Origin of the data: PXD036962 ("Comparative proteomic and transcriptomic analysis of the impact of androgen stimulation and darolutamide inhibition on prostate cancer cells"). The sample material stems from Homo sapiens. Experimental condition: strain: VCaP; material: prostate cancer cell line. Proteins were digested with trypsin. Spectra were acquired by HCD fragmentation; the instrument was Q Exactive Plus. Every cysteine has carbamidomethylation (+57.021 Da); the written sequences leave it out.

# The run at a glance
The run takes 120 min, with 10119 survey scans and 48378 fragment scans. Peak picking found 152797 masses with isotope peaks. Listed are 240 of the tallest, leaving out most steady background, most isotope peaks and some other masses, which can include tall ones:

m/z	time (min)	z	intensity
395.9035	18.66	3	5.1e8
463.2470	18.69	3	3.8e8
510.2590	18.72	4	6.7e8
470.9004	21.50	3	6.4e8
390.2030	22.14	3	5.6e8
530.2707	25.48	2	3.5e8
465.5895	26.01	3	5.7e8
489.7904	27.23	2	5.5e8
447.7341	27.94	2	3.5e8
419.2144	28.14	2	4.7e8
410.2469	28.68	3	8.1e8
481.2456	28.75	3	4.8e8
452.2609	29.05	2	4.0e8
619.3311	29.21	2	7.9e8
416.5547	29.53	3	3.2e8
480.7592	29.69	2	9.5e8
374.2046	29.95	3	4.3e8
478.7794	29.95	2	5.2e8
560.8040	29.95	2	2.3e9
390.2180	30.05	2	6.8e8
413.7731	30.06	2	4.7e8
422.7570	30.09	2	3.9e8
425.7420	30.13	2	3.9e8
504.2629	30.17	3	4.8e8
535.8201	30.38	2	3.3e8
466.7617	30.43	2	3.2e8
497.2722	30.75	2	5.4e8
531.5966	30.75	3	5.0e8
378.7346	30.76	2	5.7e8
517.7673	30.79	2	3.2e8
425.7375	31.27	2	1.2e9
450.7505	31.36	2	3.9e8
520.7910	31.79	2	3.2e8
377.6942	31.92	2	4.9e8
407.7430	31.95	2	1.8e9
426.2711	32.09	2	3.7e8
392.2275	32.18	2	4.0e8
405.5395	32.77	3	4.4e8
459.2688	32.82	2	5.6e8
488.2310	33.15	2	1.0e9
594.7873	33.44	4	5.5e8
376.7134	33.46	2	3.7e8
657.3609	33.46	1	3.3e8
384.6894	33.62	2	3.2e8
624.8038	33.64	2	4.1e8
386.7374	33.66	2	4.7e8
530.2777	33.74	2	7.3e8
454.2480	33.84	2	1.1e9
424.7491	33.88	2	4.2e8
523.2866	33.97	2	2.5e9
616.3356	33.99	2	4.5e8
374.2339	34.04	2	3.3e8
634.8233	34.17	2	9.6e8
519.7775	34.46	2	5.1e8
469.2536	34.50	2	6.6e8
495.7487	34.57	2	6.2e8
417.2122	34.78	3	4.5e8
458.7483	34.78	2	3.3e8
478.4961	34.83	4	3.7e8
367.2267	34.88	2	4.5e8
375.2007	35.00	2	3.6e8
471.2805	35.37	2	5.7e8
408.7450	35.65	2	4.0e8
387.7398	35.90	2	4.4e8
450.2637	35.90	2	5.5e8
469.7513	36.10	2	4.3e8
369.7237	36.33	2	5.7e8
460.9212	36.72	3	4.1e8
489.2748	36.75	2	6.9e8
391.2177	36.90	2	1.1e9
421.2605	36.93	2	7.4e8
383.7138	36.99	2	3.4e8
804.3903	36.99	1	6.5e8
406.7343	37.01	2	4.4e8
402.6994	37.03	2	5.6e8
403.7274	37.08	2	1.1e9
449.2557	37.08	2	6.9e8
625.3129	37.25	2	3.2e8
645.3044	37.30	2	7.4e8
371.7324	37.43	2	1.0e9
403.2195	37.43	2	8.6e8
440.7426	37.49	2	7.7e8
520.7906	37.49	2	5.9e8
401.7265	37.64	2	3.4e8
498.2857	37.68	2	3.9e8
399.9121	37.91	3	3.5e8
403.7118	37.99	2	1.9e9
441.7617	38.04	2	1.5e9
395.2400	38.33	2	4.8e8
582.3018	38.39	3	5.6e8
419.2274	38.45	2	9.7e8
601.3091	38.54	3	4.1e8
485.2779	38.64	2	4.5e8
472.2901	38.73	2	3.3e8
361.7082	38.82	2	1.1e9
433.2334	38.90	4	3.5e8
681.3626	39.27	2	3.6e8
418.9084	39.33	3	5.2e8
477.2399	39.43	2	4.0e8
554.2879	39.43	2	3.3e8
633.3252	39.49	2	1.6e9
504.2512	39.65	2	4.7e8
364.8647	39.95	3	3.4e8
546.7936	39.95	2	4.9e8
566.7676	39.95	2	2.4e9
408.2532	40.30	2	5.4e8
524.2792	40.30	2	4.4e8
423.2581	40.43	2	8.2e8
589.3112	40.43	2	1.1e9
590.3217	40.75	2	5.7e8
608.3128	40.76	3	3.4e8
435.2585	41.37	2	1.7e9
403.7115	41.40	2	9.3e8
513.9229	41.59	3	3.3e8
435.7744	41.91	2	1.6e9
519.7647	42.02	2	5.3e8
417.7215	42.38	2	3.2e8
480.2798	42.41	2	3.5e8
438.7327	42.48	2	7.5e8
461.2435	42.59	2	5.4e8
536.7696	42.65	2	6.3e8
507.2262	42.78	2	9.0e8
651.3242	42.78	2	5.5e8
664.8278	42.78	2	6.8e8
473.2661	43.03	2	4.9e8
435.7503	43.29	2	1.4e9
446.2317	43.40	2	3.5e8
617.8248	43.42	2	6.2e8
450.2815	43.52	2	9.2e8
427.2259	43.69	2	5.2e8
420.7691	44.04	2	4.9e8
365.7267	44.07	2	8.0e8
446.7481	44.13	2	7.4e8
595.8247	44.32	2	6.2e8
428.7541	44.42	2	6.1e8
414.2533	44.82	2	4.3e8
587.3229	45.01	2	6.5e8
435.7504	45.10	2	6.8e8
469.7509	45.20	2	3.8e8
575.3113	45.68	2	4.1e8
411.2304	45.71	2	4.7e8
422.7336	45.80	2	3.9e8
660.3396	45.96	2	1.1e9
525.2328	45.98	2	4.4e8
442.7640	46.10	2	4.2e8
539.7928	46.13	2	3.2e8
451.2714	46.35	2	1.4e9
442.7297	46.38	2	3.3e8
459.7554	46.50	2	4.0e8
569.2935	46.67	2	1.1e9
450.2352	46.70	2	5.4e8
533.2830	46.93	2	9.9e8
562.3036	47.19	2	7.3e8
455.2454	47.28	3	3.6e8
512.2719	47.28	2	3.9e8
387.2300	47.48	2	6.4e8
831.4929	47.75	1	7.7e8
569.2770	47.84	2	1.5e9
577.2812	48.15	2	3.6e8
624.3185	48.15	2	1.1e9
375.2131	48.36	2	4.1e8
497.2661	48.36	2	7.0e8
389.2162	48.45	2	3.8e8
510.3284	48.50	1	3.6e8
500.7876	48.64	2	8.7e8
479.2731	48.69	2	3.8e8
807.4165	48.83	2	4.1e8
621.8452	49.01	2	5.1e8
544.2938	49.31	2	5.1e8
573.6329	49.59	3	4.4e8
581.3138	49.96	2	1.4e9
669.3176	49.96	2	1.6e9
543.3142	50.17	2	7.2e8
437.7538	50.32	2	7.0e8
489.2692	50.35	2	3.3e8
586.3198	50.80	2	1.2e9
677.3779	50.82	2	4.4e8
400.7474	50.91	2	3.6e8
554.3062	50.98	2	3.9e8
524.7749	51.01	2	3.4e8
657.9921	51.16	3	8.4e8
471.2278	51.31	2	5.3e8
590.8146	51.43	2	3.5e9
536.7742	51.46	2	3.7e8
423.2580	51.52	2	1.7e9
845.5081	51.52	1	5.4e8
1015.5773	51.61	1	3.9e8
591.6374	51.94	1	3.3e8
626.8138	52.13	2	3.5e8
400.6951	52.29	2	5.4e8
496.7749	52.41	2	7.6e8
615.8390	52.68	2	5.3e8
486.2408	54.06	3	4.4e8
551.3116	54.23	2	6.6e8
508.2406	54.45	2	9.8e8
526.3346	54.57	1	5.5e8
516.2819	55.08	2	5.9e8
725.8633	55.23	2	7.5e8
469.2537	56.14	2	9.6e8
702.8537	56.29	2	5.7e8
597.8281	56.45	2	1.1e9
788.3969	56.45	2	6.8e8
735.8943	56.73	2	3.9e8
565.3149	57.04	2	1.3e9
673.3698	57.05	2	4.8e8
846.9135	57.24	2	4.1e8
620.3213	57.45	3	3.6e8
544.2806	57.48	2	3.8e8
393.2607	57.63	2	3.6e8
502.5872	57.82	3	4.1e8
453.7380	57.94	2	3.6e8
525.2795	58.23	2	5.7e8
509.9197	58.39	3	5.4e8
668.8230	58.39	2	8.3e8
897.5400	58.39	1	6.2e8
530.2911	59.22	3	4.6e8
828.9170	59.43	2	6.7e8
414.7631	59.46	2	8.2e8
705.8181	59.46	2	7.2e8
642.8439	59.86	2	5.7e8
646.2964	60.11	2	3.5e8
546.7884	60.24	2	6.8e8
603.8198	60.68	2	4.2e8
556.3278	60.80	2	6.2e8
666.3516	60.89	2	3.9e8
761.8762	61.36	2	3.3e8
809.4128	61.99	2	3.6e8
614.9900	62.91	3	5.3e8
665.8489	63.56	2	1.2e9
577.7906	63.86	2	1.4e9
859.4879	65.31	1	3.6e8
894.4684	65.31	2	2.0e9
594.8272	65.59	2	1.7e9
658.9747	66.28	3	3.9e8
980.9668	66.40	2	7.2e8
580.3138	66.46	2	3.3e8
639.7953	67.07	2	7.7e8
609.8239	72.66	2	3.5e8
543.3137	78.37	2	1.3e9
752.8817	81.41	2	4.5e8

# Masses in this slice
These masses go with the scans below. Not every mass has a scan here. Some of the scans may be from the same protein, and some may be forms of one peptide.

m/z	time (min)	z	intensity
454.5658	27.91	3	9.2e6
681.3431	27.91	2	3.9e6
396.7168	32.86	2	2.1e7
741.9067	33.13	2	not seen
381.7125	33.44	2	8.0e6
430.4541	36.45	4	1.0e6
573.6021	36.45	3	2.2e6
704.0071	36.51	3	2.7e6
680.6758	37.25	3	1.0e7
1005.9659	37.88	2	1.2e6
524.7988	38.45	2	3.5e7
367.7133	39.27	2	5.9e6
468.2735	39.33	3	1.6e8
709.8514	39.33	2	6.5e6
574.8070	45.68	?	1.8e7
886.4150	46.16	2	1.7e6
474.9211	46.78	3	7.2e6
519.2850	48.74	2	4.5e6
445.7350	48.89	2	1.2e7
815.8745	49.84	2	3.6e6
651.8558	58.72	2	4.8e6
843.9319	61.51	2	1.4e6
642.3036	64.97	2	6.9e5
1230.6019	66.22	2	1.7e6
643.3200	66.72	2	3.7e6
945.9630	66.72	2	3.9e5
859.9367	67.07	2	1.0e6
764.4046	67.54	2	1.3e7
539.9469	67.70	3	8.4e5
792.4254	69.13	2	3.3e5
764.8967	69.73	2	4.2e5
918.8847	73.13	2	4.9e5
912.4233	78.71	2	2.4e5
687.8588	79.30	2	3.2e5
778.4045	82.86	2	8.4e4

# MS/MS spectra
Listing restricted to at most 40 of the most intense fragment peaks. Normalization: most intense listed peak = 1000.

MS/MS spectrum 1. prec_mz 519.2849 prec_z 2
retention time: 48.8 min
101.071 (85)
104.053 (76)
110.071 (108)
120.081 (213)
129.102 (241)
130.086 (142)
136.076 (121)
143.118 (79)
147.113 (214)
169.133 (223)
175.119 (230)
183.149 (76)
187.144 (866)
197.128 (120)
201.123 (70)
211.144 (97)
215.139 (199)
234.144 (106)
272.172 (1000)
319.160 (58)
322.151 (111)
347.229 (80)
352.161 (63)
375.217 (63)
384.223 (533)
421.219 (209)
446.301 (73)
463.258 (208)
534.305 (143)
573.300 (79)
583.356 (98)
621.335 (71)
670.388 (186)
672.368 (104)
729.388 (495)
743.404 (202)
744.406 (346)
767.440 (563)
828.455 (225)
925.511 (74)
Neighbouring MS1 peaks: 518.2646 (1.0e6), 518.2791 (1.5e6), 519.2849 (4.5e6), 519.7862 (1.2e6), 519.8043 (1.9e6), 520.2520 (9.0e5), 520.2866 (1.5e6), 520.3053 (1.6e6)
Potential peptides:
* [+27.9949]-EIPSHVLSK (80%)
Source protein: Elongin-C (ELOC, Q15369), if the peptide is right
What each peak is: immonium H at 110.071, y1-H2O+ at 129.102, y1-NH3+ at 130.086, y1+ at 147.113, y4-NH3++ at 215.139, y2+ at 234.144, int(PSH) at 322.151, y3+ at 347.229, y7-H2O++ at 375.217, y7++ at 384.223, int(PSHV) at 421.219, y4+ at 446.301, int(PSHVL) at 534.305, y5+ at 583.356, int(PSHVLS) at 621.335, y6+ at 670.388, y7+ at 767.440

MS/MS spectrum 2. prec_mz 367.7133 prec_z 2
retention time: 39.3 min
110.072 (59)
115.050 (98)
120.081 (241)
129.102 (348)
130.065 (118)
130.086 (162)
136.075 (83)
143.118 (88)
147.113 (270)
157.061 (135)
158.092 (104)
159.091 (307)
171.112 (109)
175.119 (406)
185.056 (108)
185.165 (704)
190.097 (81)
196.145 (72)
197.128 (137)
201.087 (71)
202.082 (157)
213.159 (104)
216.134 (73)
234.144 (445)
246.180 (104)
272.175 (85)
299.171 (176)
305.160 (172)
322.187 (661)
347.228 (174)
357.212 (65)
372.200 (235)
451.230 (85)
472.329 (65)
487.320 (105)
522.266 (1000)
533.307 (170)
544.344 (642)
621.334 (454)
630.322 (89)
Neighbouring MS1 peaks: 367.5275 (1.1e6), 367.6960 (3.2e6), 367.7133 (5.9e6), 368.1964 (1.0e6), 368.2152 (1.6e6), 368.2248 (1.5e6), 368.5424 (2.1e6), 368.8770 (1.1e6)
Potential peptides: no confident match

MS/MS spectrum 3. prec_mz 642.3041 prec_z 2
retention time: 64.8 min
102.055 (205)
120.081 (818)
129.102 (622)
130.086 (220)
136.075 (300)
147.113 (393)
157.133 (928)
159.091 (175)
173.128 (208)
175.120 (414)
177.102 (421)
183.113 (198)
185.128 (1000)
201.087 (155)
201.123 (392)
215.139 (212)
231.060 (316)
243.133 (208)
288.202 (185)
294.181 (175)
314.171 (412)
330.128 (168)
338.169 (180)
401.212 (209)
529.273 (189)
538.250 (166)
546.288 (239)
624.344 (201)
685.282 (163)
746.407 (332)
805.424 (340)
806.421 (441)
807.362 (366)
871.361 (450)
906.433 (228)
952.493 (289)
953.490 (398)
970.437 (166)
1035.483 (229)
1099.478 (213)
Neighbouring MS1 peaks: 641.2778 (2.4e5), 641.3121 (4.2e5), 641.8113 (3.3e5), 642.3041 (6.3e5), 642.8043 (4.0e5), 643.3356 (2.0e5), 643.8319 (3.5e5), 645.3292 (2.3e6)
Potential peptides:
* LAEVWM[+15.9949]DEFK (99%)
Source protein: Polypeptide N-acetylgalactosaminyltransferase 1 (GALNT1, Q10472) (or a close relative)
What each peak is: immonium E at 102.055, immonium F at 120.081, y1-H2O+ at 129.102, y1-NH3+ at 130.086, y1+ at 147.113, a2+ at 157.133, immonium W at 159.091, b2+ at 185.128, int(AE) at 201.087, y2+ at 294.181, b3+ at 314.171, y4+ at 538.250, y5+ at 685.282, y6-CH4SO+ at 807.362, y6+ at 871.361, y7-CH4SO+ at 906.433, y7+ at 970.437, y8-CH4SO+ at 1035.483, y8+ at 1099.478

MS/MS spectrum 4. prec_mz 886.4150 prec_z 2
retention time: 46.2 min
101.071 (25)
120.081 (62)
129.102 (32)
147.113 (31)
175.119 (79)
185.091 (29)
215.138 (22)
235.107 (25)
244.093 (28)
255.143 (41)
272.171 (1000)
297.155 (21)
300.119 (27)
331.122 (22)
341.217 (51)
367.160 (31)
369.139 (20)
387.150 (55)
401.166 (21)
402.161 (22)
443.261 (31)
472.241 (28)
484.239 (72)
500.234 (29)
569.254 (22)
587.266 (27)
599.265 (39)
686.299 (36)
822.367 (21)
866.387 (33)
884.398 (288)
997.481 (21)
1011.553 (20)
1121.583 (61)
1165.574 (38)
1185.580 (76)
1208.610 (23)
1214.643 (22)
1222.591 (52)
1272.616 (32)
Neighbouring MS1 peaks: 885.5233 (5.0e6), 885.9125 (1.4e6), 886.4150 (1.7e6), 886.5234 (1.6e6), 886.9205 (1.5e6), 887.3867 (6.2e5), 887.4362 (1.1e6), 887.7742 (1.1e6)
Potential peptides:
* SPSDLSPESPM[+15.9949]LSSPPK (75%)
Source protein: Stathmin-3 (STMN3, Q9NZ72), if the peptide is right
What each peak is: y1-H2O+ at 129.102, y1+ at 147.113, b2+ at 185.091, y3+ at 341.217, b4-H2O+ at 369.139, b4+ at 387.150, a5+ at 472.241, b5+ at 500.234, b6-H2O+ at 569.254, b6+ at 587.266, y11-CH4SO+ at 1121.583, y11+ at 1185.580, y12-CH4SO+ at 1208.610, y12+ at 1272.616

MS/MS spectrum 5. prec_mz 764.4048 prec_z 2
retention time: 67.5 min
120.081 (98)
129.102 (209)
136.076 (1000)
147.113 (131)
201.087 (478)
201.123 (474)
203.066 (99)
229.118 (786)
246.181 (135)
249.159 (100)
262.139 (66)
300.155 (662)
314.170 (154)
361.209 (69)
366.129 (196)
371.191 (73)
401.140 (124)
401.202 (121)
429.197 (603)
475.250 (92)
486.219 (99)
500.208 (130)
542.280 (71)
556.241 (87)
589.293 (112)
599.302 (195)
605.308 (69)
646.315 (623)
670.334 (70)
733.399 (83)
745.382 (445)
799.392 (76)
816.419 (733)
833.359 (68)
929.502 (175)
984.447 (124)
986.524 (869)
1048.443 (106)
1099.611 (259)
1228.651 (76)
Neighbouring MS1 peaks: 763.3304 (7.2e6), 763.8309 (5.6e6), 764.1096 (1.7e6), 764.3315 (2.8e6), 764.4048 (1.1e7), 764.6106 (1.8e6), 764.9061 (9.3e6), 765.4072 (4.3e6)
Potential peptides:
* DLAEIGIAVGNNDVK (99%)
Source protein: Kinesin-1 heavy chain (KIF5B, P33176)
What each peak is: y1-H2O+ at 129.102, y1+ at 147.113, int(AE) at 201.087, a2+ at 201.123, b2+ at 229.118, y2+ at 246.181, b3+ at 300.155, int(LAE) at 314.170, y3+ at 361.209, int(AEIG) at 371.191, int(GNND) at 401.140, a4+ at 401.202, b4+ at 429.197, y4+ at 475.250, b5+ at 542.280, y5+ at 589.293, b6+ at 599.302, y6+ at 646.315, y7+ at 745.382, y8-NH3+ at 799.392, y8+ at 816.419, y9+ at 929.502, y10+ at 986.524, y11+ at 1099.611, y12+ at 1228.651

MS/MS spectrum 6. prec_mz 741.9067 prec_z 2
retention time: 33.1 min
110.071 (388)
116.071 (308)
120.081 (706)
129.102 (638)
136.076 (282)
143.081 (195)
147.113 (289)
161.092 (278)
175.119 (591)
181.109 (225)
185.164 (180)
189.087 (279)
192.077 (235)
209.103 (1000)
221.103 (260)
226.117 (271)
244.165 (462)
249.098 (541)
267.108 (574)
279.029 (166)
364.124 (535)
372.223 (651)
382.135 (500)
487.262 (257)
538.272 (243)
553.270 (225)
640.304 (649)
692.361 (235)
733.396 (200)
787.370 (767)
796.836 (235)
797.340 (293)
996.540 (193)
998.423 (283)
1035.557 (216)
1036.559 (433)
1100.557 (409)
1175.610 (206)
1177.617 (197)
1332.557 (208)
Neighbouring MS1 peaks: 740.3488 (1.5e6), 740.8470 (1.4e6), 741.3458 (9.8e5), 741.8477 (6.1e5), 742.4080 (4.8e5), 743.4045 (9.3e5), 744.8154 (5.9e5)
Potential peptides:
* VLQELQERPSQR (90%)
Source protein: TBC1 domain family member 30 (TBC1D30, Q9Y2I9)
What each peak is: y1+ at 175.119, a2+ at 185.164, y4+ at 487.262, y11++ at 692.361, prec-NH3++ at 733.396, b8+ at 996.540

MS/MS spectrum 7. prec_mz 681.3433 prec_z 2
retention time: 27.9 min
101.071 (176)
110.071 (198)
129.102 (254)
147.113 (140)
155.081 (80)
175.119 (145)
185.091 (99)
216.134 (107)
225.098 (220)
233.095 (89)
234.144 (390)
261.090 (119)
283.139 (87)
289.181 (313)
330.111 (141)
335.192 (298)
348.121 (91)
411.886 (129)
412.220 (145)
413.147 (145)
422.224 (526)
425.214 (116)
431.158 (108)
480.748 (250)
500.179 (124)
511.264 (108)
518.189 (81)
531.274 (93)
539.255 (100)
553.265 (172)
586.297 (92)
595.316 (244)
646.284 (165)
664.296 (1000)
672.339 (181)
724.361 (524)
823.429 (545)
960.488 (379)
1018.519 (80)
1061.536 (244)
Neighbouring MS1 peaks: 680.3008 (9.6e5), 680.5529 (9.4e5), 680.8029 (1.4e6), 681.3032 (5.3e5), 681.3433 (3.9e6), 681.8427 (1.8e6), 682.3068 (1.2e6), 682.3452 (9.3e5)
Potential peptides:
* ATQTHVEAVYSR (99%)
Source protein: HEAT repeat-containing protein 5B (HEATR5B, Q9P2D3)
What each peak is: immonium Q at 101.071, immonium H at 110.071, b2-H2O+ at 155.081, y1+ at 175.119, b3-H2O+ at 283.139, y7++ at 412.220, y3+ at 425.214, y8++ at 480.748, a5+ at 511.264, y9++ at 531.274, b5+ at 539.255, y10-H2O++ at 586.297, y5+ at 595.316, prec-H2O++ at 672.339, y6+ at 724.361, y7+ at 823.429, y8+ at 960.488, y9+ at 1061.536

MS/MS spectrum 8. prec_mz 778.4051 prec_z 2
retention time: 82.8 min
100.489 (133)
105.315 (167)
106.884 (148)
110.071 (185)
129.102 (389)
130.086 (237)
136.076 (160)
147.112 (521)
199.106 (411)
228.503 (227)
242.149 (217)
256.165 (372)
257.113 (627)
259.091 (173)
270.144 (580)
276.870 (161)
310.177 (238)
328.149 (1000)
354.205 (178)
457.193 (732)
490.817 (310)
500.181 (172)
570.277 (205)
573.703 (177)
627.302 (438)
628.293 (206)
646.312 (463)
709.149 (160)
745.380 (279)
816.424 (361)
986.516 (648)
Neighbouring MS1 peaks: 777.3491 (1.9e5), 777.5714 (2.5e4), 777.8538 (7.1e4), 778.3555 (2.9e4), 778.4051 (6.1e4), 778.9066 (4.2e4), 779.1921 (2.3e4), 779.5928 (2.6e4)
Relative to scan 5, the neutral mass is about 28.00 Da heavier. Recurring here: that scan's y1+, y6+, y7+, y8+ and y10+. Shifted by that mass: that scan's b2+ to 257.113, b3+ to 328.149, b4+ to 457.193, b5+ to 570.277, b6+ to 627.302.
Potential peptides:
* [+27.9949]-DLAEIGIAVGNNDVK (90%)
Source protein: Kinesin-1 heavy chain (KIF5B, P33176)
What each peak is: y1-H2O+ at 129.102, y1-NH3+ at 130.086, y1+ at 147.112, int(GIA) at 242.149, b2+ at 257.113, b3+ at 328.149, b4+ at 457.193, b5+ at 570.277, b6+ at 627.302, y6-H2O+ at 628.293, y6+ at 646.312, y7+ at 745.380, y8+ at 816.424, y10+ at 986.516

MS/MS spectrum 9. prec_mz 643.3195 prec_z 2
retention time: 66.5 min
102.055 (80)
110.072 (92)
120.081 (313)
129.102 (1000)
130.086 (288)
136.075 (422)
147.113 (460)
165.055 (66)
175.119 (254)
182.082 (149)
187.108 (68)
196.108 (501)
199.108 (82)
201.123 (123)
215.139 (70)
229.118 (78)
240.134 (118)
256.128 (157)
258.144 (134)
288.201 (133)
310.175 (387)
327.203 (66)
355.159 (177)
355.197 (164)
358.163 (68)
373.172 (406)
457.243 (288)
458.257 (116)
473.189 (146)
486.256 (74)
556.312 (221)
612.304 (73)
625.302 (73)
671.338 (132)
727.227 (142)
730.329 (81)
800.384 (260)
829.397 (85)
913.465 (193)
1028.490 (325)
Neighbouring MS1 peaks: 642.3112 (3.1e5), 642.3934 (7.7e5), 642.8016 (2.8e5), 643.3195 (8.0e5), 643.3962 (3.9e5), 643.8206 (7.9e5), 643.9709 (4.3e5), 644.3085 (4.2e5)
Potential peptides:
* [+27.9949]-TKDIEDVFYK (90%)
Source protein: Serine/arginine-rich splicing factor 1 (SRSF1, Q07955)
What each peak is: a1+ at 102.055, immonium F at 120.081, y1-H2O+ at 129.102, y1-NH3+ at 130.086, immonium Y at 136.075, y1+ at 147.113, int(DI-CO) at 201.123, int(DI) at 229.118, b2-H2O+ at 240.134, b2+ at 258.144, y2+ at 310.175, b3-H2O+ at 355.159, int(DIE) at 358.163, b3+ at 373.172, y3+ at 457.243, a4+ at 458.257, int(DIED) at 473.189, b4+ at 486.256, y4+ at 556.312, y5+ at 671.338, b6+ at 730.329, y6+ at 800.384, b7+ at 829.397, y7+ at 913.465, y8+ at 1028.490

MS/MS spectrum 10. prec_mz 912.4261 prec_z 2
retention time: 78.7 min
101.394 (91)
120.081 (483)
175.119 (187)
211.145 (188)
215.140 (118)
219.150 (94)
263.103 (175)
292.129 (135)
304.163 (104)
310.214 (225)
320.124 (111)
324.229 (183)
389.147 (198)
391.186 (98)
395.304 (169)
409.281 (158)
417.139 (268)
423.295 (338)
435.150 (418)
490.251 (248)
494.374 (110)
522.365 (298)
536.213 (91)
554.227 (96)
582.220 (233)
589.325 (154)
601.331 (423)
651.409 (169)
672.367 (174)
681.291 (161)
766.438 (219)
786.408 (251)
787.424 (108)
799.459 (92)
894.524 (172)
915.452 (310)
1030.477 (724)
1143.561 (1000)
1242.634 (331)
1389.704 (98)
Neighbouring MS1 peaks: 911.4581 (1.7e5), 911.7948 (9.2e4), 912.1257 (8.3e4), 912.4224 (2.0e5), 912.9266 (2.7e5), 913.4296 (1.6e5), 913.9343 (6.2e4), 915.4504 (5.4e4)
Potential peptides:
* N[+0.9840]GFDFVIDENAPVTER (98%)
Source protein: Mismatch repair endonuclease PMS2 (PMS2, P54278)
What each peak is: immonium F at 120.081, y1+ at 175.119, int(FD) at 263.103, a3+ at 292.129, y2+ at 304.163, b3+ at 320.124, b4-H2O+ at 417.139, b4+ at 435.150, a5+ at 554.227, b5+ at 582.220, y5+ at 601.331, y6+ at 672.367, b6+ at 681.291, y7+ at 786.408, y8+ at 915.452, y9+ at 1030.477, y10+ at 1143.561, y11+ at 1242.634, y12+ at 1389.704

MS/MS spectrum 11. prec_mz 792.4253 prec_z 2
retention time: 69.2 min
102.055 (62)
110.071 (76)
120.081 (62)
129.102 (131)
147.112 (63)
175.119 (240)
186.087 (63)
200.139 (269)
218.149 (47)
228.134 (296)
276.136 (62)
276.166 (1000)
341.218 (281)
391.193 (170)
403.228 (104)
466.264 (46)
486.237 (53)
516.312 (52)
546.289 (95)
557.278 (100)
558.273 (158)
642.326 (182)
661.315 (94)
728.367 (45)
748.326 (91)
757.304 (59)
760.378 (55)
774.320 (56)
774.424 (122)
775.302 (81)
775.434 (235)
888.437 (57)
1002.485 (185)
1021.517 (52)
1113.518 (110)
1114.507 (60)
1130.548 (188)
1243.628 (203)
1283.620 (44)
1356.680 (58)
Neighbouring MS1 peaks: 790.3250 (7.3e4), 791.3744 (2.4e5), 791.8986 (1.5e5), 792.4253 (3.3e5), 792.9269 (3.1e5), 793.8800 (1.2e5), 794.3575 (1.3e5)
Potential peptides:
* NLLLQNQVDELER (99%)
Source protein: Leucine-rich repeat-containing protein 45 (LRRC45, Q96CN5)
What each peak is: immonium E at 102.055, y1+ at 175.119, a2+ at 200.139, b2+ at 228.134, b3+ at 341.218, y4+ at 546.289, y5+ at 661.315, y6+ at 760.378, y7+ at 888.437, y8+ at 1002.485, y9-NH3+ at 1113.518, y9+ at 1130.548, y10+ at 1243.628

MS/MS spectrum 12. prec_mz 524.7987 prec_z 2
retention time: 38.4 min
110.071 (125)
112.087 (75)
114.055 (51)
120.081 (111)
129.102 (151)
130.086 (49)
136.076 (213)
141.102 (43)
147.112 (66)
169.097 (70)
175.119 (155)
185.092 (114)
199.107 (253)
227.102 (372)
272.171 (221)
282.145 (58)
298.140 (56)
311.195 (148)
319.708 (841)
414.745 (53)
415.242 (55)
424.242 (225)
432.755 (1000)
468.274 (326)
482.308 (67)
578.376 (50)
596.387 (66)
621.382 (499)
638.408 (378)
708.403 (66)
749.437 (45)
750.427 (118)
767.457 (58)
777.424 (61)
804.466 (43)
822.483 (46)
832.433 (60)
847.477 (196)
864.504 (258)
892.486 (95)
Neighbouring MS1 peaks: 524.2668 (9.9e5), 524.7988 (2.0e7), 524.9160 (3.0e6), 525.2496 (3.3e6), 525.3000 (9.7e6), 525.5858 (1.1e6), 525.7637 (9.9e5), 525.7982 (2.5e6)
Potential peptides:
* [+42.0106]-AAPEPLRPR (99%)
Source protein: Na(+)/H(+) exchange regulatory cofactor NHE-RF2 (NHERF2, Q15599)
What each peak is: immonium R-NH3 at 112.087, b1+ at 114.055, int(AP-CO) at 141.102, int(AP) at 169.097, y1+ at 175.119, b2+ at 185.092, int(PE-CO) at 199.107, int(PE) at 227.102, y2+ at 272.171, b3+ at 282.145, int(APE) at 298.140, y5-NH3++ at 311.195, y5++ at 319.708, y7-NH3++ at 424.242, y7++ at 432.755, y8++ at 468.274, y5-NH3+ at 621.382, y5+ at 638.408, y6-H2O+ at 749.437, y6-NH3+ at 750.427, y6+ at 767.457, b7+ at 777.424, y7-NH3+ at 847.477, y7+ at 864.504

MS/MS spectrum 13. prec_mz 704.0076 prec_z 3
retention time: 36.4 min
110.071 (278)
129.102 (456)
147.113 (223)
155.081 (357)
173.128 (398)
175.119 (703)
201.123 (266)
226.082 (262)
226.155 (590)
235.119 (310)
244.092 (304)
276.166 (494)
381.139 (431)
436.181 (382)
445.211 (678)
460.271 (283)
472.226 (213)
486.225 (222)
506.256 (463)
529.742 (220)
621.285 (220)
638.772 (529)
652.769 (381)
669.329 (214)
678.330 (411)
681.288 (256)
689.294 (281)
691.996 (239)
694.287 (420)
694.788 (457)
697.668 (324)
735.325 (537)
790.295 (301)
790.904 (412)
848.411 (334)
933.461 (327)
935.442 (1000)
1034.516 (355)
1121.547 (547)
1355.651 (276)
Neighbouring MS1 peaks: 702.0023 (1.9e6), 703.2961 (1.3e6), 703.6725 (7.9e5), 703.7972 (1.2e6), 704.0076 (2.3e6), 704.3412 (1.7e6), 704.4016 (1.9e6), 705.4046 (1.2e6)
Potential peptides: not identified

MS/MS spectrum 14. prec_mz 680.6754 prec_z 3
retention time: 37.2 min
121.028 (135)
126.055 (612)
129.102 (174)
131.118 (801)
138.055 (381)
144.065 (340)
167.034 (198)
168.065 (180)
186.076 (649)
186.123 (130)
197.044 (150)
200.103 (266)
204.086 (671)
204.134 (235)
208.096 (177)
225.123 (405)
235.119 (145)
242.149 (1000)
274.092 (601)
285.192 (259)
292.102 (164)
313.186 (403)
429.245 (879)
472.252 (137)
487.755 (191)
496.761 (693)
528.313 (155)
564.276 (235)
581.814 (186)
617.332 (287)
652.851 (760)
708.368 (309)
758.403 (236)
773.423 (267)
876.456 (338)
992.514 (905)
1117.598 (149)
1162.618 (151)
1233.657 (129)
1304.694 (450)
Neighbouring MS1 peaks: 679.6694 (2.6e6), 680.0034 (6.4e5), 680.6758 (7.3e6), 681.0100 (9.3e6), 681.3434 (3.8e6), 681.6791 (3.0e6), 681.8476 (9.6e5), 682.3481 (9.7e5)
Potential peptides:
* LQAAGLPHT[+494.1748]EVPQGK (90%)
Source protein: Golgi membrane protein 1 (GOLM1, Q8NBJ4)
What each peak is: y1-H2O+ at 129.102, ox HexNAc fragment at 138.055, ox HexNAc fragment at 144.065, ox HexNAc-2H2O at 168.065, ox HexNAc-H2O at 186.076, y2-H2O+ at 186.123, int(QA) at 200.103, ox HexNAc at 204.086, y2+ at 204.134, b2-NH3+ at 225.123, int(PH) at 235.119, b2+ at 242.149, ox NeuAc-H2O at 274.092, a3+ at 285.192, ox NeuAc at 292.102, b3+ at 313.186, y4+ at 429.245, y9-H2O++ at 487.755, y9++ at 496.761, y5+ at 528.313, int(PHTEV) at 564.276, y11++ at 581.814, y12++ at 617.332, y13++ at 652.851, y14-NH3++ at 708.368, y7+ at 758.403, Y0++ at 773.423, y9+ at 992.514, b11+ at 1117.598, y11+ at 1162.618, y12+ at 1233.657, y13+ at 1304.694

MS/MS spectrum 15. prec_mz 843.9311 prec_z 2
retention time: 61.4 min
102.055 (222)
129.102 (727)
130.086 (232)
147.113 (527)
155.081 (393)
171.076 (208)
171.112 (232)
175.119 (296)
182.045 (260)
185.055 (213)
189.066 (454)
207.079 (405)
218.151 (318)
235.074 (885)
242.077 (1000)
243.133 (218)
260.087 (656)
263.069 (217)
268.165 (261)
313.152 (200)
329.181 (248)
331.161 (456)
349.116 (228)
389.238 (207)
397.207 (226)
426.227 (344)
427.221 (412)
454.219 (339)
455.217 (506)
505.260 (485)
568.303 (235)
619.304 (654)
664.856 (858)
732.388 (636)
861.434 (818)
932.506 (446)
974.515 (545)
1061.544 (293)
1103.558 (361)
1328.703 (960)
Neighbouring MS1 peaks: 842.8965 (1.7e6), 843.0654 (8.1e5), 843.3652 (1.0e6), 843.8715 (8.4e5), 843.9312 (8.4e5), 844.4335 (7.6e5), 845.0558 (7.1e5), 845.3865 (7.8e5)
Potential peptides:
* DSGVPGLEADTTGIQVK (90%)
Source protein: EH domain-binding protein 1-like protein 1 (EHBP1L1, Q8N3D4)
What each peak is: immonium E at 102.055, y1-H2O+ at 129.102, y1-NH3+ at 130.086, y1+ at 147.113, b2-H2O+ at 185.055, b3-H2O+ at 242.077, b3+ at 260.087, int(PGL) at 268.165, int(PGLE) at 397.207, y13++ at 664.856, y9+ at 932.506, y10+ at 1061.544, y13+ at 1328.703

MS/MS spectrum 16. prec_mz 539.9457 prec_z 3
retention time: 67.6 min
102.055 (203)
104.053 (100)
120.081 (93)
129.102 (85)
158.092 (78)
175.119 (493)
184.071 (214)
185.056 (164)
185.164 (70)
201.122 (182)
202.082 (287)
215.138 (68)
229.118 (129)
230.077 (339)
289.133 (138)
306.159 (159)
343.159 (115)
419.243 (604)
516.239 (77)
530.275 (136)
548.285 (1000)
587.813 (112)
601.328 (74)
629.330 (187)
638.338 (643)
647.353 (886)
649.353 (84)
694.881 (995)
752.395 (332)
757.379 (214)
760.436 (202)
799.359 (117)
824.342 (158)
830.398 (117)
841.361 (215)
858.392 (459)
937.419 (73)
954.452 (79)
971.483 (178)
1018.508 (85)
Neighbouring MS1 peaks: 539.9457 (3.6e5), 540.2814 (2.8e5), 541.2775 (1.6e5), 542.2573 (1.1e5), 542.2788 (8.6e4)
Potential peptides:
* NDLTREEIVELMR (99%)
Source protein: Caspase-3 (CASP3, P42574)
What each peak is: immonium E at 102.055, immonium M at 104.053, y1-NH3+ at 158.092, y1+ at 175.119, int(DL-CO) at 201.122, a2+ at 202.082, int(LT) at 215.138, int(DL) at 229.118, b2+ at 230.077, y2-NH3+ at 289.133, y2+ at 306.159, b3+ at 343.159, y3+ at 419.243, int(TREE) at 516.239, y4-H2O+ at 530.275, y4+ at 548.285, y9++ at 587.813, y10-H2O++ at 629.330, y10++ at 638.338, y5+ at 647.353, y11++ at 694.881, y12++ at 752.395, y6+ at 760.436, a7+ at 830.398, b7-NH3+ at 841.361, b7+ at 858.392, b8-NH3+ at 954.452, b8+ at 971.483

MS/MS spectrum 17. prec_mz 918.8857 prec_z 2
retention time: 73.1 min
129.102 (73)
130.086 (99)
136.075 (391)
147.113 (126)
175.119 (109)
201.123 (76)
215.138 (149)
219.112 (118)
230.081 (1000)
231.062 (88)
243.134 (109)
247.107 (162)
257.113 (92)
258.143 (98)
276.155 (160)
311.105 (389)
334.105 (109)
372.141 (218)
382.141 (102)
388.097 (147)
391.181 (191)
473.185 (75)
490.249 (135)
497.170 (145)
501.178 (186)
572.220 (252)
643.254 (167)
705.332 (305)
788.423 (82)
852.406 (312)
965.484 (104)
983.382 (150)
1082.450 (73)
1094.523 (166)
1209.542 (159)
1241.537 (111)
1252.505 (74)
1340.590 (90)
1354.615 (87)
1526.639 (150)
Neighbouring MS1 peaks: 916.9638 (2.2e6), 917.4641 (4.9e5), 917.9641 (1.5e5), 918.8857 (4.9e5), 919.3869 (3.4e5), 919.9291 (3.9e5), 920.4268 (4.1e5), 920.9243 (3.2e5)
Potential peptides:
* YM[+15.9949]ADMDELFSQVDEK (99%)
Source protein: E3 ubiquitin-protein ligase CHIP (STUB1, Q9UNE7)
What each peak is: y1-H2O+ at 129.102, y1-NH3+ at 130.086, immonium Y at 136.075, y1+ at 147.113, int(EL-CO) at 215.138, int(EL) at 243.134, b2-CH4SO+ at 247.107, y2-H2O+ at 258.143, y2+ at 276.155, b2+ at 311.105, int(M[+15.9949]AD) at 334.105, b3+ at 382.141, y3+ at 391.181, y4+ at 490.249, b4+ at 497.170, y6+ at 705.332, y7+ at 852.406, y8+ at 965.484, y9+ at 1094.523, y10+ at 1209.542, y11+ at 1340.590, y13+ at 1526.639

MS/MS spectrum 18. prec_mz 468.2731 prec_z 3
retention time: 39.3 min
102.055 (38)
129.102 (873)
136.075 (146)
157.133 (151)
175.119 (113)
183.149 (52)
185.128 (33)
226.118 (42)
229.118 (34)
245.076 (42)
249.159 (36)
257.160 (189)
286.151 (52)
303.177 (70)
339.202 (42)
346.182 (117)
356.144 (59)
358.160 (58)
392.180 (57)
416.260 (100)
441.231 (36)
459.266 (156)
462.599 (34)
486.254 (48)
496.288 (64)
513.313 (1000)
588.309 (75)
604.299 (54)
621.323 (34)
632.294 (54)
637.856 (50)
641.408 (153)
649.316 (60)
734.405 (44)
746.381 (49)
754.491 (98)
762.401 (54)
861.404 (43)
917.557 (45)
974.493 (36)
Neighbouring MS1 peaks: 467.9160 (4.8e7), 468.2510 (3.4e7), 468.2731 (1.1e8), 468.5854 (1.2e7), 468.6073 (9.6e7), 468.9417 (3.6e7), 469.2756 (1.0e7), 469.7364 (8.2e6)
Potential peptides:
* KEDLYLKPIQR (99%)
Source protein: Elongation factor 2 (EEF2, P13639)
What each peak is: immonium E at 102.055, immonium Y at 136.075, y1+ at 175.119, int(DL) at 229.118, int(ED) at 245.076, y4++ at 257.160, y2-NH3+ at 286.151, y2+ at 303.177, int(PIQ) at 339.202, b3-NH3+ at 356.144, int(EDL) at 358.160, int(DLY) at 392.180, y3+ at 416.260, prec-NH3+++ at 462.599, b4+ at 486.254, y4-NH3+ at 496.288, y4+ at 513.313, a5+ at 621.323, b5-NH3+ at 632.294, y10++ at 637.856, y5+ at 641.408, b5+ at 649.316, a6+ at 734.405, y6+ at 754.491, b6+ at 762.401, y7+ at 917.557
Probably mixed in: ALDKLDGTEINGR [z=3] - b2+ at 185.128, y3+ at 346.182, y4+ at 459.266, y5+ at 588.309, y7+ at 746.381, y8+ at 861.404, y9+ at 974.493

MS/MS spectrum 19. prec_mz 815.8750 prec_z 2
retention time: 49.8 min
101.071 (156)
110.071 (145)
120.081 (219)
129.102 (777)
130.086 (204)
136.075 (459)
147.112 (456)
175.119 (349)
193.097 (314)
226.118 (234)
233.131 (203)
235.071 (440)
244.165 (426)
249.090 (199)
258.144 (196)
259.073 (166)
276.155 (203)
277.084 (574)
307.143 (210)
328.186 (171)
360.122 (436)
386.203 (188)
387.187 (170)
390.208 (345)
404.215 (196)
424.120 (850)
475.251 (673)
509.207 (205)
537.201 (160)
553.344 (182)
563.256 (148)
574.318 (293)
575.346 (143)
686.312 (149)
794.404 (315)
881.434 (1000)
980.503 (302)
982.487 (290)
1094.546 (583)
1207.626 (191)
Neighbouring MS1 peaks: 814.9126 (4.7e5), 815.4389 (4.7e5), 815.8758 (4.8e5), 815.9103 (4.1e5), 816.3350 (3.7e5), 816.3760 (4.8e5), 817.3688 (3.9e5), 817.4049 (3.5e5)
Potential peptides:
* M[+15.9949]EM[+15.9949]INVSGYVAQEK (99%)
Source protein: Lon protease homolog, mitochondrial (LONP1, P36776)
What each peak is: immonium Q at 101.071, y1-H2O+ at 129.102, y1-NH3+ at 130.086, immonium Y at 136.075, y1+ at 147.112, a2+ at 249.090, y2-H2O+ at 258.144, b2-H2O+ at 259.073, y2+ at 276.155, b2+ at 277.084, b3-CH4SO+ at 360.122, y3-H2O+ at 386.203, y3-NH3+ at 387.187, y3+ at 404.215, b3+ at 424.120, y4+ at 475.251, a4+ at 509.207, b4+ at 537.201, y5+ at 574.318, b6-CH4SO+ at 686.312, y7+ at 794.404, y8+ at 881.434, y9+ at 980.503, y10+ at 1094.546, y11+ at 1207.626

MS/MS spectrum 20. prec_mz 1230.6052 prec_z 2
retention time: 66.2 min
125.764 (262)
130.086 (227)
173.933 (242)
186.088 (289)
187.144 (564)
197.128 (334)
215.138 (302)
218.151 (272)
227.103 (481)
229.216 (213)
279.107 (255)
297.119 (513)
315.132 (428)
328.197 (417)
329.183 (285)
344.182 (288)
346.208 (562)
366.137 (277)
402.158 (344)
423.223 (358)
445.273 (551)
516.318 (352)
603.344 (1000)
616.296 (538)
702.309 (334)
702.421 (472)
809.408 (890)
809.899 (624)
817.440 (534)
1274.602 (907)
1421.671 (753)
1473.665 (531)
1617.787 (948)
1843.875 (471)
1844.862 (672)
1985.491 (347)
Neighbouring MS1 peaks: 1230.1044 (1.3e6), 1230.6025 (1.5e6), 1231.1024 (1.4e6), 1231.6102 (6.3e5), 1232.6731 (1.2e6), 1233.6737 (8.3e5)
Potential peptides:
* TIEGQSPEPVFGDADVDVSAVQAK via the M+1 peak (99%)
Source protein: TBC1 domain family member 30 (TBC1D30, Q9Y2I9)
What each peak is: y1-NH3+ at 130.086, int(GQ) at 186.088, a2+ at 187.144, b2-H2O+ at 197.128, b2+ at 215.138, y2+ at 218.151, int(PE) at 227.103, int(EGQ-H2O) at 297.119, int(EGQ) at 315.132, y3-H2O+ at 328.197, y3-NH3+ at 329.183, b3+ at 344.182, y3+ at 346.208, int(EGQS) at 402.158, int(PEPV) at 423.223, y4+ at 445.273, y5+ at 516.318, y6+ at 603.344, b6+ at 616.296, y7+ at 702.421, y16++ at 809.408, y8+ at 817.440, y13+ at 1274.602, y14+ at 1421.671, y16+ at 1617.787, y18+ at 1843.875

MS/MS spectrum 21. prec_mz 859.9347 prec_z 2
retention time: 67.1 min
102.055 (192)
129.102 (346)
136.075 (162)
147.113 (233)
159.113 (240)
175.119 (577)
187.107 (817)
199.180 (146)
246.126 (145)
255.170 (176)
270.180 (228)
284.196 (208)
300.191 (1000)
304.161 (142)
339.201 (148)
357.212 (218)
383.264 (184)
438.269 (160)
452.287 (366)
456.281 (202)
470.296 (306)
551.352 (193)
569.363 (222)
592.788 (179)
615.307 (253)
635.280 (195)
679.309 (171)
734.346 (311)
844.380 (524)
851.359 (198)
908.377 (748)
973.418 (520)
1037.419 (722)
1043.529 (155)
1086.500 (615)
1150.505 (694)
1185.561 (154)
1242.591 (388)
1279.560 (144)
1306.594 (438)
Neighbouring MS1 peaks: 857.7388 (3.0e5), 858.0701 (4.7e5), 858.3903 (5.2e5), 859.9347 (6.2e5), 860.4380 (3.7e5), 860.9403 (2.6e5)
Potential peptides:
* SVIIGVIEGGDVM[+15.9949]EER (99%)
Source protein: Queuine tRNA-ribosyltransferase accessory subunit 2 (QTRT2, Q9H974)
What each peak is: immonium E at 102.055, a2+ at 159.113, y1+ at 175.119, b2+ at 187.107, int(IGV) at 270.180, int(IIG) at 284.196, b3+ at 300.191, y2+ at 304.161, int(VIIG) at 383.264, b5-H2O+ at 452.287, b5+ at 470.296, b6-H2O+ at 551.352, b6+ at 569.363, y5-CH4SO+ at 615.307, y5+ at 679.309, y8-CH4SO+ at 844.380, y7+ at 851.359, y8+ at 908.377, y9-CH4SO+ at 973.418, y9+ at 1037.419, y10-CH4SO+ at 1086.500, y10+ at 1150.505, y12-CH4SO+ at 1242.591, y12+ at 1306.594

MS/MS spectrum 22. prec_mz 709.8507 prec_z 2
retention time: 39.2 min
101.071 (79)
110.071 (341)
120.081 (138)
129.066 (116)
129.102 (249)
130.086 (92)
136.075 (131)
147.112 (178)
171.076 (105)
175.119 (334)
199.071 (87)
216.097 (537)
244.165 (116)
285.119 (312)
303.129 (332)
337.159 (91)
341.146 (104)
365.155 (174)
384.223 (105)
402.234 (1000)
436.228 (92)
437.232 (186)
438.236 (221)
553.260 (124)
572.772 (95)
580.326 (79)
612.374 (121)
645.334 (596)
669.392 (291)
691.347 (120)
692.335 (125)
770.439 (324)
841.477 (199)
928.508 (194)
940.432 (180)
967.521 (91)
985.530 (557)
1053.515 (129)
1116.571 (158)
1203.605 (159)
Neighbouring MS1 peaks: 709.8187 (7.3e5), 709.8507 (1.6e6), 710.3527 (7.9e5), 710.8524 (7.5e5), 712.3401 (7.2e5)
Potential peptides:
* TNSMGSATGPLPGTK (99%)
Source protein: Zinc finger protein 609 (ZNF609, O15014)
What each peak is: y1-H2O+ at 129.102, y1-NH3+ at 130.086, y1+ at 147.112, b2-NH3+ at 199.071, b2+ at 216.097, b3-H2O+ at 285.119, b3+ at 303.129, y4-H2O+ at 384.223, y4+ at 402.234, y6+ at 612.374, y7+ at 669.392, y8+ at 770.439, y9+ at 841.477, y10+ at 928.508, y11-H2O+ at 967.521, y11+ at 985.530, y12+ at 1116.571, y13+ at 1203.605

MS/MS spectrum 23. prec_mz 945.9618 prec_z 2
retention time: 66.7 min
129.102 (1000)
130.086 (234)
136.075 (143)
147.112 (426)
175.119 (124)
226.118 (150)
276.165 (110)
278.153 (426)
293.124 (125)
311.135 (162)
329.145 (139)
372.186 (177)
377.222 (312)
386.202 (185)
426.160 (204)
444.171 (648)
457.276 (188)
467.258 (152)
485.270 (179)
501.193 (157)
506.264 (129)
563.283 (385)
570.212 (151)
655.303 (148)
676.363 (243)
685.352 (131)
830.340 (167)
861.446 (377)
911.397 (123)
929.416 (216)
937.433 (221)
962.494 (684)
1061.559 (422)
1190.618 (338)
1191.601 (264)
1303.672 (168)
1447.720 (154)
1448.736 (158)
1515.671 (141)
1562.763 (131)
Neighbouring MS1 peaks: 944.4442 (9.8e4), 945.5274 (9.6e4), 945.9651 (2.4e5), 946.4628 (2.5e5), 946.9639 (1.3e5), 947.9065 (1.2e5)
Potential peptides:
* [+27.9949]-GDKDGSLEVTGQLGEVMK (85%)
Source protein: Lon protease homolog, mitochondrial (LONP1, P36776)
What each peak is: y1-H2O+ at 129.102, y1-NH3+ at 130.086, y1+ at 147.112, y2+ at 278.153, b3-H2O+ at 311.135, b3+ at 329.145, y3+ at 377.222, int(VTGQ) at 386.202, b4-H2O+ at 426.160, b4+ at 444.171, b5+ at 501.193, y4+ at 506.264, y5+ at 563.283, b6-H2O+ at 570.212, y6+ at 676.363, b8+ at 830.340, y8+ at 861.446, b9-H2O+ at 911.397, b9+ at 929.416, prec-NH3++ at 937.433, y9+ at 962.494, y10+ at 1061.559, y11+ at 1190.618, y12+ at 1303.672, y15+ at 1562.763

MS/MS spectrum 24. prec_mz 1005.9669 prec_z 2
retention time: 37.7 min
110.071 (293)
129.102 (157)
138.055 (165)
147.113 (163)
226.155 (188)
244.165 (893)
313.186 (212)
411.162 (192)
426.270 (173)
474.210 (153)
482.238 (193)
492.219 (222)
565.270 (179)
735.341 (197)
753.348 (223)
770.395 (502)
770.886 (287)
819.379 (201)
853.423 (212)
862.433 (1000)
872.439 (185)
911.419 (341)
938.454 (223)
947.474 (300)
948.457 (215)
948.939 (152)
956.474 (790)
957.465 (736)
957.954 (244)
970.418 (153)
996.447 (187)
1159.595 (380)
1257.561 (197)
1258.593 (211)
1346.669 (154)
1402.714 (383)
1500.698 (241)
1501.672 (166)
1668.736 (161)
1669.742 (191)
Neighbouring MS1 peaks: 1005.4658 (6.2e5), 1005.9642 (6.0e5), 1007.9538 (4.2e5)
Potential peptides: unidentified

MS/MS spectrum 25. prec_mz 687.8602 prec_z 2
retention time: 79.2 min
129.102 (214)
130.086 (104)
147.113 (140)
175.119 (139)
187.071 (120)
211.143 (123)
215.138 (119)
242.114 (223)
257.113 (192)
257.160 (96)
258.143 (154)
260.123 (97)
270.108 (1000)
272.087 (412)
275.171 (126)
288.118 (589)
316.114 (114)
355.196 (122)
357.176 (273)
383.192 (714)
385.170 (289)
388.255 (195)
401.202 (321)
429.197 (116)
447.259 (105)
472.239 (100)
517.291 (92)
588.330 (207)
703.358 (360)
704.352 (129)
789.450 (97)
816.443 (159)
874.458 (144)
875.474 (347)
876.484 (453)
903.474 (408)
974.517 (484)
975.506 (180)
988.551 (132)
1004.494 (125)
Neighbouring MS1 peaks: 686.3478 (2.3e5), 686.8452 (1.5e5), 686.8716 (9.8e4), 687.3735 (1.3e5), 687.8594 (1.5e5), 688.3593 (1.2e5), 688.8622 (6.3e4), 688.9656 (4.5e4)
Potential peptides:
* [+27.9949]-SATLASIDAELQK (85%)
Source protein: Kinesin-1 heavy chain (KIF5B, P33176)
What each peak is: y1-H2O+ at 129.102, y1-NH3+ at 130.086, y1+ at 147.113, b2+ at 187.071, int(TL) at 215.138, y2-H2O+ at 257.160, y2-NH3+ at 258.143, a3+ at 260.123, b3-H2O+ at 270.108, y2+ at 275.171, b3+ at 288.118, int(DAE) at 316.114, b4-H2O+ at 383.192, y3+ at 388.255, b4+ at 401.202, int(IDAE) at 429.197, b5+ at 472.239, y4+ at 517.291, y5+ at 588.330, y6+ at 703.358, y7+ at 816.443, y8+ at 903.474, y9+ at 974.517

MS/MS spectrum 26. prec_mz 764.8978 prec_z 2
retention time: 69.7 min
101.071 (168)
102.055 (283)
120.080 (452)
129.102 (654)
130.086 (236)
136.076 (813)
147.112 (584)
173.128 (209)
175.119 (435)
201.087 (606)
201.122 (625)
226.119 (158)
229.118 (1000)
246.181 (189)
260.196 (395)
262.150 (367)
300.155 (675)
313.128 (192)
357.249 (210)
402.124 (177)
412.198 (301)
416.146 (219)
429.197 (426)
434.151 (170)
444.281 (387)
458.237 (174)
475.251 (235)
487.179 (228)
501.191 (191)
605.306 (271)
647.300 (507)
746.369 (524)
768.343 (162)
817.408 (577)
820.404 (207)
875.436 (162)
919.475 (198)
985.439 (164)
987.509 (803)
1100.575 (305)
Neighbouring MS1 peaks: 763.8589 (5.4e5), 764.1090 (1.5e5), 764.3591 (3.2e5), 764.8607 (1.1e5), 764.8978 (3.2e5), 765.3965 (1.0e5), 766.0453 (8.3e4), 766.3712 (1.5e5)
Compared with scan 5, this peptide measures about 0.99 Da heavier. Shared peaks include scan 5's b2+, b3+, b4+, y1+, y2+ and y4+. Moved by the same mass: that scan's y6+ to 647.300, y7+ to 746.369, y8+ to 817.408, y10+ to 987.509.
Potential peptides:
* DLAEIGIAVGN[+0.9840]NDVK (95%)
Source protein: Kinesin-1 heavy chain (KIF5B, P33176)
What each peak is: immonium E at 102.055, y1-H2O+ at 129.102, y1-NH3+ at 130.086, y1+ at 147.112, int(AE) at 201.087, a2+ at 201.122, b2+ at 229.118, y2+ at 246.181, b3+ at 300.155, int(GN[+0.9840]ND) at 402.124, b4+ at 429.197, y4+ at 475.251, y6+ at 647.300, y7+ at 746.369, y8+ at 817.408, y10+ at 987.509

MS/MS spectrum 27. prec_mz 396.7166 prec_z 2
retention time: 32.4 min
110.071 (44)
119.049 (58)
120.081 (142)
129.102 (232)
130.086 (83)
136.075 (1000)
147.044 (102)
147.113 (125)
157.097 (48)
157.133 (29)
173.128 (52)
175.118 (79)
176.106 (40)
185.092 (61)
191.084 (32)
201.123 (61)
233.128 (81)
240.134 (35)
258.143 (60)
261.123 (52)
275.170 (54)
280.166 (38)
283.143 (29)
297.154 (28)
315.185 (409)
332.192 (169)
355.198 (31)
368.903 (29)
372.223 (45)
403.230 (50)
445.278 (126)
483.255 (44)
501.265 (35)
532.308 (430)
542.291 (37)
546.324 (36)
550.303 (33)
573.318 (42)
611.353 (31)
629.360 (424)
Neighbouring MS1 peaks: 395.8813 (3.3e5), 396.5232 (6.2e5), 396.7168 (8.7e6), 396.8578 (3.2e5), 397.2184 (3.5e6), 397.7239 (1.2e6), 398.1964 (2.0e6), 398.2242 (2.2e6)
Potential peptides:
* YPSLGQK (90%)
What each peak is: y1-H2O+ at 129.102, y1-NH3+ at 130.086, immonium Y at 136.075, y1+ at 147.113, int(PS-CO) at 157.097, int(SL-CO) at 173.128, int(PS) at 185.092, int(SL) at 201.123, a2+ at 233.128, y2-NH3+ at 258.143, b2+ at 261.123, y2+ at 275.170, y6++ at 315.185, y3+ at 332.192, int(PSLG) at 355.198, y4+ at 445.278, int(PSLGQ) at 483.255, y5+ at 532.308, y6-H2O+ at 611.353, y6+ at 629.360

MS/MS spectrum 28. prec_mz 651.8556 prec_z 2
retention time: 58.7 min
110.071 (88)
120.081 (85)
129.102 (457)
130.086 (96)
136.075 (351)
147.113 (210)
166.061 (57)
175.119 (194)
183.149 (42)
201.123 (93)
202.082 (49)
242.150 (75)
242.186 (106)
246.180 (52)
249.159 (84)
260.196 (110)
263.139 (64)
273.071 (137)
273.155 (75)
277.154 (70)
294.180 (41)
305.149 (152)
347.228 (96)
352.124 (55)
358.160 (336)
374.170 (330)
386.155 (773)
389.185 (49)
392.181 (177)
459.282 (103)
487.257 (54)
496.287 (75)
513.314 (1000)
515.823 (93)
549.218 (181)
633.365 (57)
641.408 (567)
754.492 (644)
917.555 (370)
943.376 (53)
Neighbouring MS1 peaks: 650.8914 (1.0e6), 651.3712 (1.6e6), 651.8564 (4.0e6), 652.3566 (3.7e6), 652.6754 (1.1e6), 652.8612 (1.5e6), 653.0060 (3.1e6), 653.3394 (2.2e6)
Against scan 18, this peptide measures about 100.10 Da lighter. Recurring here: scan 18's y1+, y4+, y5+, y6+ and y7+. Shifted by that mass: scan 18's b4+ to 386.155 (b3+ here), b5+ to 549.218 (b4+ here).
Potential peptides:
* [+27.9949]-EDLYLKPIQR (90%)
Source protein: Elongation factor 2 (EEF2, P13639)
What each peak is: immonium Y at 136.075, y1+ at 175.119, int(IQ) at 242.150, int(LK) at 242.186, int(LY-CO) at 249.159, b2+ at 273.071, int(LY) at 277.154, a3+ at 358.160, b3+ at 386.155, int(DLY) at 392.181, y7++ at 459.282, y4-NH3+ at 496.287, y4+ at 513.314, y8++ at 515.823, b4+ at 549.218, y5+ at 641.408, y6+ at 754.492, y7+ at 917.555

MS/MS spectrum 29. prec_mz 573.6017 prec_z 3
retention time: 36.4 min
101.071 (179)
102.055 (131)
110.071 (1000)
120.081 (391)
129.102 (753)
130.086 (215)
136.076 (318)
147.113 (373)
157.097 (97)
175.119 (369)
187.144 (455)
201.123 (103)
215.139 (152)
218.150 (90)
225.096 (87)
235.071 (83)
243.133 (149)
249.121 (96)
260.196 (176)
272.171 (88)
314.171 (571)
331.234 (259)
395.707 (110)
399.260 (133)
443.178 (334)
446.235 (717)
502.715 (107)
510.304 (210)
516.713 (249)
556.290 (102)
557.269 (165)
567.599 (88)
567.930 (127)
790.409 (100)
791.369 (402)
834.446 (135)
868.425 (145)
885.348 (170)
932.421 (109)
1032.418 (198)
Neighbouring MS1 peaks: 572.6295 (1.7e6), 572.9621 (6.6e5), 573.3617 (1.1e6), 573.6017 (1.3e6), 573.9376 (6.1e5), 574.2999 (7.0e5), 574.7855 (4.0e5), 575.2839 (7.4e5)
Potential peptides:
* HSMREEDFIQPSSR (90%)
Source protein: Protein-tyrosine kinase 2-beta (PTK2B, Q14289)
What each peak is: immonium Q at 101.071, immonium E at 102.055, immonium H at 110.071, immonium F at 120.081, y1+ at 175.119, b2+ at 225.096, b7++ at 443.178, y4+ at 446.235, b8++ at 516.713, y5-NH3+ at 557.269, prec-H2O+++ at 567.599, prec-NH3+++ at 567.930, y13++ at 791.369, y7+ at 834.446, b7+ at 885.348, b8+ at 1032.418

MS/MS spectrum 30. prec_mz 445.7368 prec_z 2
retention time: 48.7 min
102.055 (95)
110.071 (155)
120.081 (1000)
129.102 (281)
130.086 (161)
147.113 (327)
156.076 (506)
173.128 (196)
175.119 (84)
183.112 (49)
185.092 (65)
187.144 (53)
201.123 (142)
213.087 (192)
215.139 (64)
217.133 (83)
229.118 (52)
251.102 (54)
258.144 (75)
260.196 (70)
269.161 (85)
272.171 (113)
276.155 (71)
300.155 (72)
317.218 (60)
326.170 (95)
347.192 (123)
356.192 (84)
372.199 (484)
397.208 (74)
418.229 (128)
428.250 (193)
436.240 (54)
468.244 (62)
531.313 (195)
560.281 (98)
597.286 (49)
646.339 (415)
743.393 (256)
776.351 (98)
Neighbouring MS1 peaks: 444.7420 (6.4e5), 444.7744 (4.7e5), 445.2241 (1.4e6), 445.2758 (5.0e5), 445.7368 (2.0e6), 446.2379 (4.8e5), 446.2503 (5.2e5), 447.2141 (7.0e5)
Potential peptides:
* FPDLAAEK (99%)
Source protein: Coiled-coil domain-containing protein 25 (CCDC25, Q86WR0)
What each peak is: immonium E at 102.055, immonium F at 120.081, y1-H2O+ at 129.102, y1-NH3+ at 130.086, y1+ at 147.113, int(PD-CO) at 185.092, int(DL-CO) at 201.123, int(PD) at 213.087, a2+ at 217.133, int(DL) at 229.118, y2-H2O+ at 258.144, y2+ at 276.155, int(DLA) at 300.155, int(PDL) at 326.170, y3+ at 347.192, y7++ at 372.199, int(PDLA) at 397.208, y4+ at 418.229, int(PDLAA) at 468.244, y5+ at 531.313, int(PDLAAE) at 597.286, y6+ at 646.339, y7+ at 743.393

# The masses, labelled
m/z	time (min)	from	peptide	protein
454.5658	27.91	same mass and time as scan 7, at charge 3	ATQTHVEAVYSR	HEATR5B
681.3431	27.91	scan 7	ATQTHVEAVYSR	HEATR5B
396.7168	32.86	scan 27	YPSLGQK	-
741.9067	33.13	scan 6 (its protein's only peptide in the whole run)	VLQELQERPSQR	TBC1D30 (rests on one peptide)
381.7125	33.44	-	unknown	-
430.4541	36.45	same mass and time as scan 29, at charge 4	HSMREEDFIQPSSR	PTK2B
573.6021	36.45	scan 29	HSMREEDFIQPSSR	PTK2B
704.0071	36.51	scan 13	unknown	-
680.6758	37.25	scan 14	LQAAGLPHT[+494.1748]EVPQGK	GOLM1
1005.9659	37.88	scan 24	unknown	-
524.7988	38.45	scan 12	[+42.0106]-AAPEPLRPR	NHERF2
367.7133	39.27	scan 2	unknown	-
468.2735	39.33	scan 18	KEDLYLKPIQR	EEF2
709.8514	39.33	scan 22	TNSMGSATGPLPGTK	ZNF609
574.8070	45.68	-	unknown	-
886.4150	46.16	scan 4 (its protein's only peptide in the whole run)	SPSDLSPESPM[+15.9949]LSSPPK (uncertain)	STMN3, if the peptide is right (rests on one peptide)
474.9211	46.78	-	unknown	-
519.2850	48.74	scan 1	[+27.9949]-EIPSHVLSK (uncertain)	ELOC, if the peptide is right
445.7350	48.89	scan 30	FPDLAAEK	CCDC25
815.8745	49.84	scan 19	M[+15.9949]EM[+15.9949]INVSGYVAQEK	LONP1
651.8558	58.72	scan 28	[+27.9949]-EDLYLKPIQR	EEF2
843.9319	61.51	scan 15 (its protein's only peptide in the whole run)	DSGVPGLEADTTGIQVK	EHBP1L1 (rests on one peptide)
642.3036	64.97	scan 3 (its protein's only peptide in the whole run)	LAEVWM[+15.9949]DEFK	GALNT1 (or a close relative) (rests on one peptide)
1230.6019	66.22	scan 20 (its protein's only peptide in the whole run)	TIEGQSPEPVFGDADVDVSAVQAK via the M+1 peak	TBC1D30 (rests on one peptide)
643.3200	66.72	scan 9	[+27.9949]-TKDIEDVFYK	SRSF1
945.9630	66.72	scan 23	[+27.9949]-GDKDGSLEVTGQLGEVMK	LONP1
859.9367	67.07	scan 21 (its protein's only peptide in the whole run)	SVIIGVIEGGDVM[+15.9949]EER	QTRT2 (rests on one peptide)
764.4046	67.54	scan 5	DLAEIGIAVGNNDVK	KIF5B
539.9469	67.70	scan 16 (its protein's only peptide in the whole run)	NDLTREEIVELMR	CASP3 (rests on one peptide)
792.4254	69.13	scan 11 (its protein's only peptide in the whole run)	NLLLQNQVDELER	LRRC45 (rests on one peptide)
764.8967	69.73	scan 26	DLAEIGIAVGN[+0.9840]NDVK	KIF5B
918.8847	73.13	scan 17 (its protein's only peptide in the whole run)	YM[+15.9949]ADMDELFSQVDEK	STUB1 (rests on one peptide)
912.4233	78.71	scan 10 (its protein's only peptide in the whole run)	N[+0.9840]GFDFVIDENAPVTER	PMS2 (rests on one peptide)
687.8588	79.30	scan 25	[+27.9949]-SATLASIDAELQK	KIF5B
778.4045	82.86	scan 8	[+27.9949]-DLAEIGIAVGNNDVK	KIF5B

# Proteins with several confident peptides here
- Scans 5, 8, 25 and 26: 2 peptides of Kinesin-1 heavy chain (KIF5B, P33176). These scans cover residues 527-539 and 561-575 of its 963 residues.
- Scans 6 and 20: 2 peptides of TBC1 domain family member 30 (TBC1D30, Q9Y2I9). These scans cover residues 139-150 and 795-818 of its 924 residues.
- Scans 18 and 28: 2 peptides of Elongation factor 2 (EEF2, P13639). These scans cover residues 439-449 of its 858 residues.
- Scans 19 and 23: 2 peptides of Lon protease homolog, mitochondrial (LONP1, P36776). These scans cover residues 653-666 and 794-811 of its 959 residues.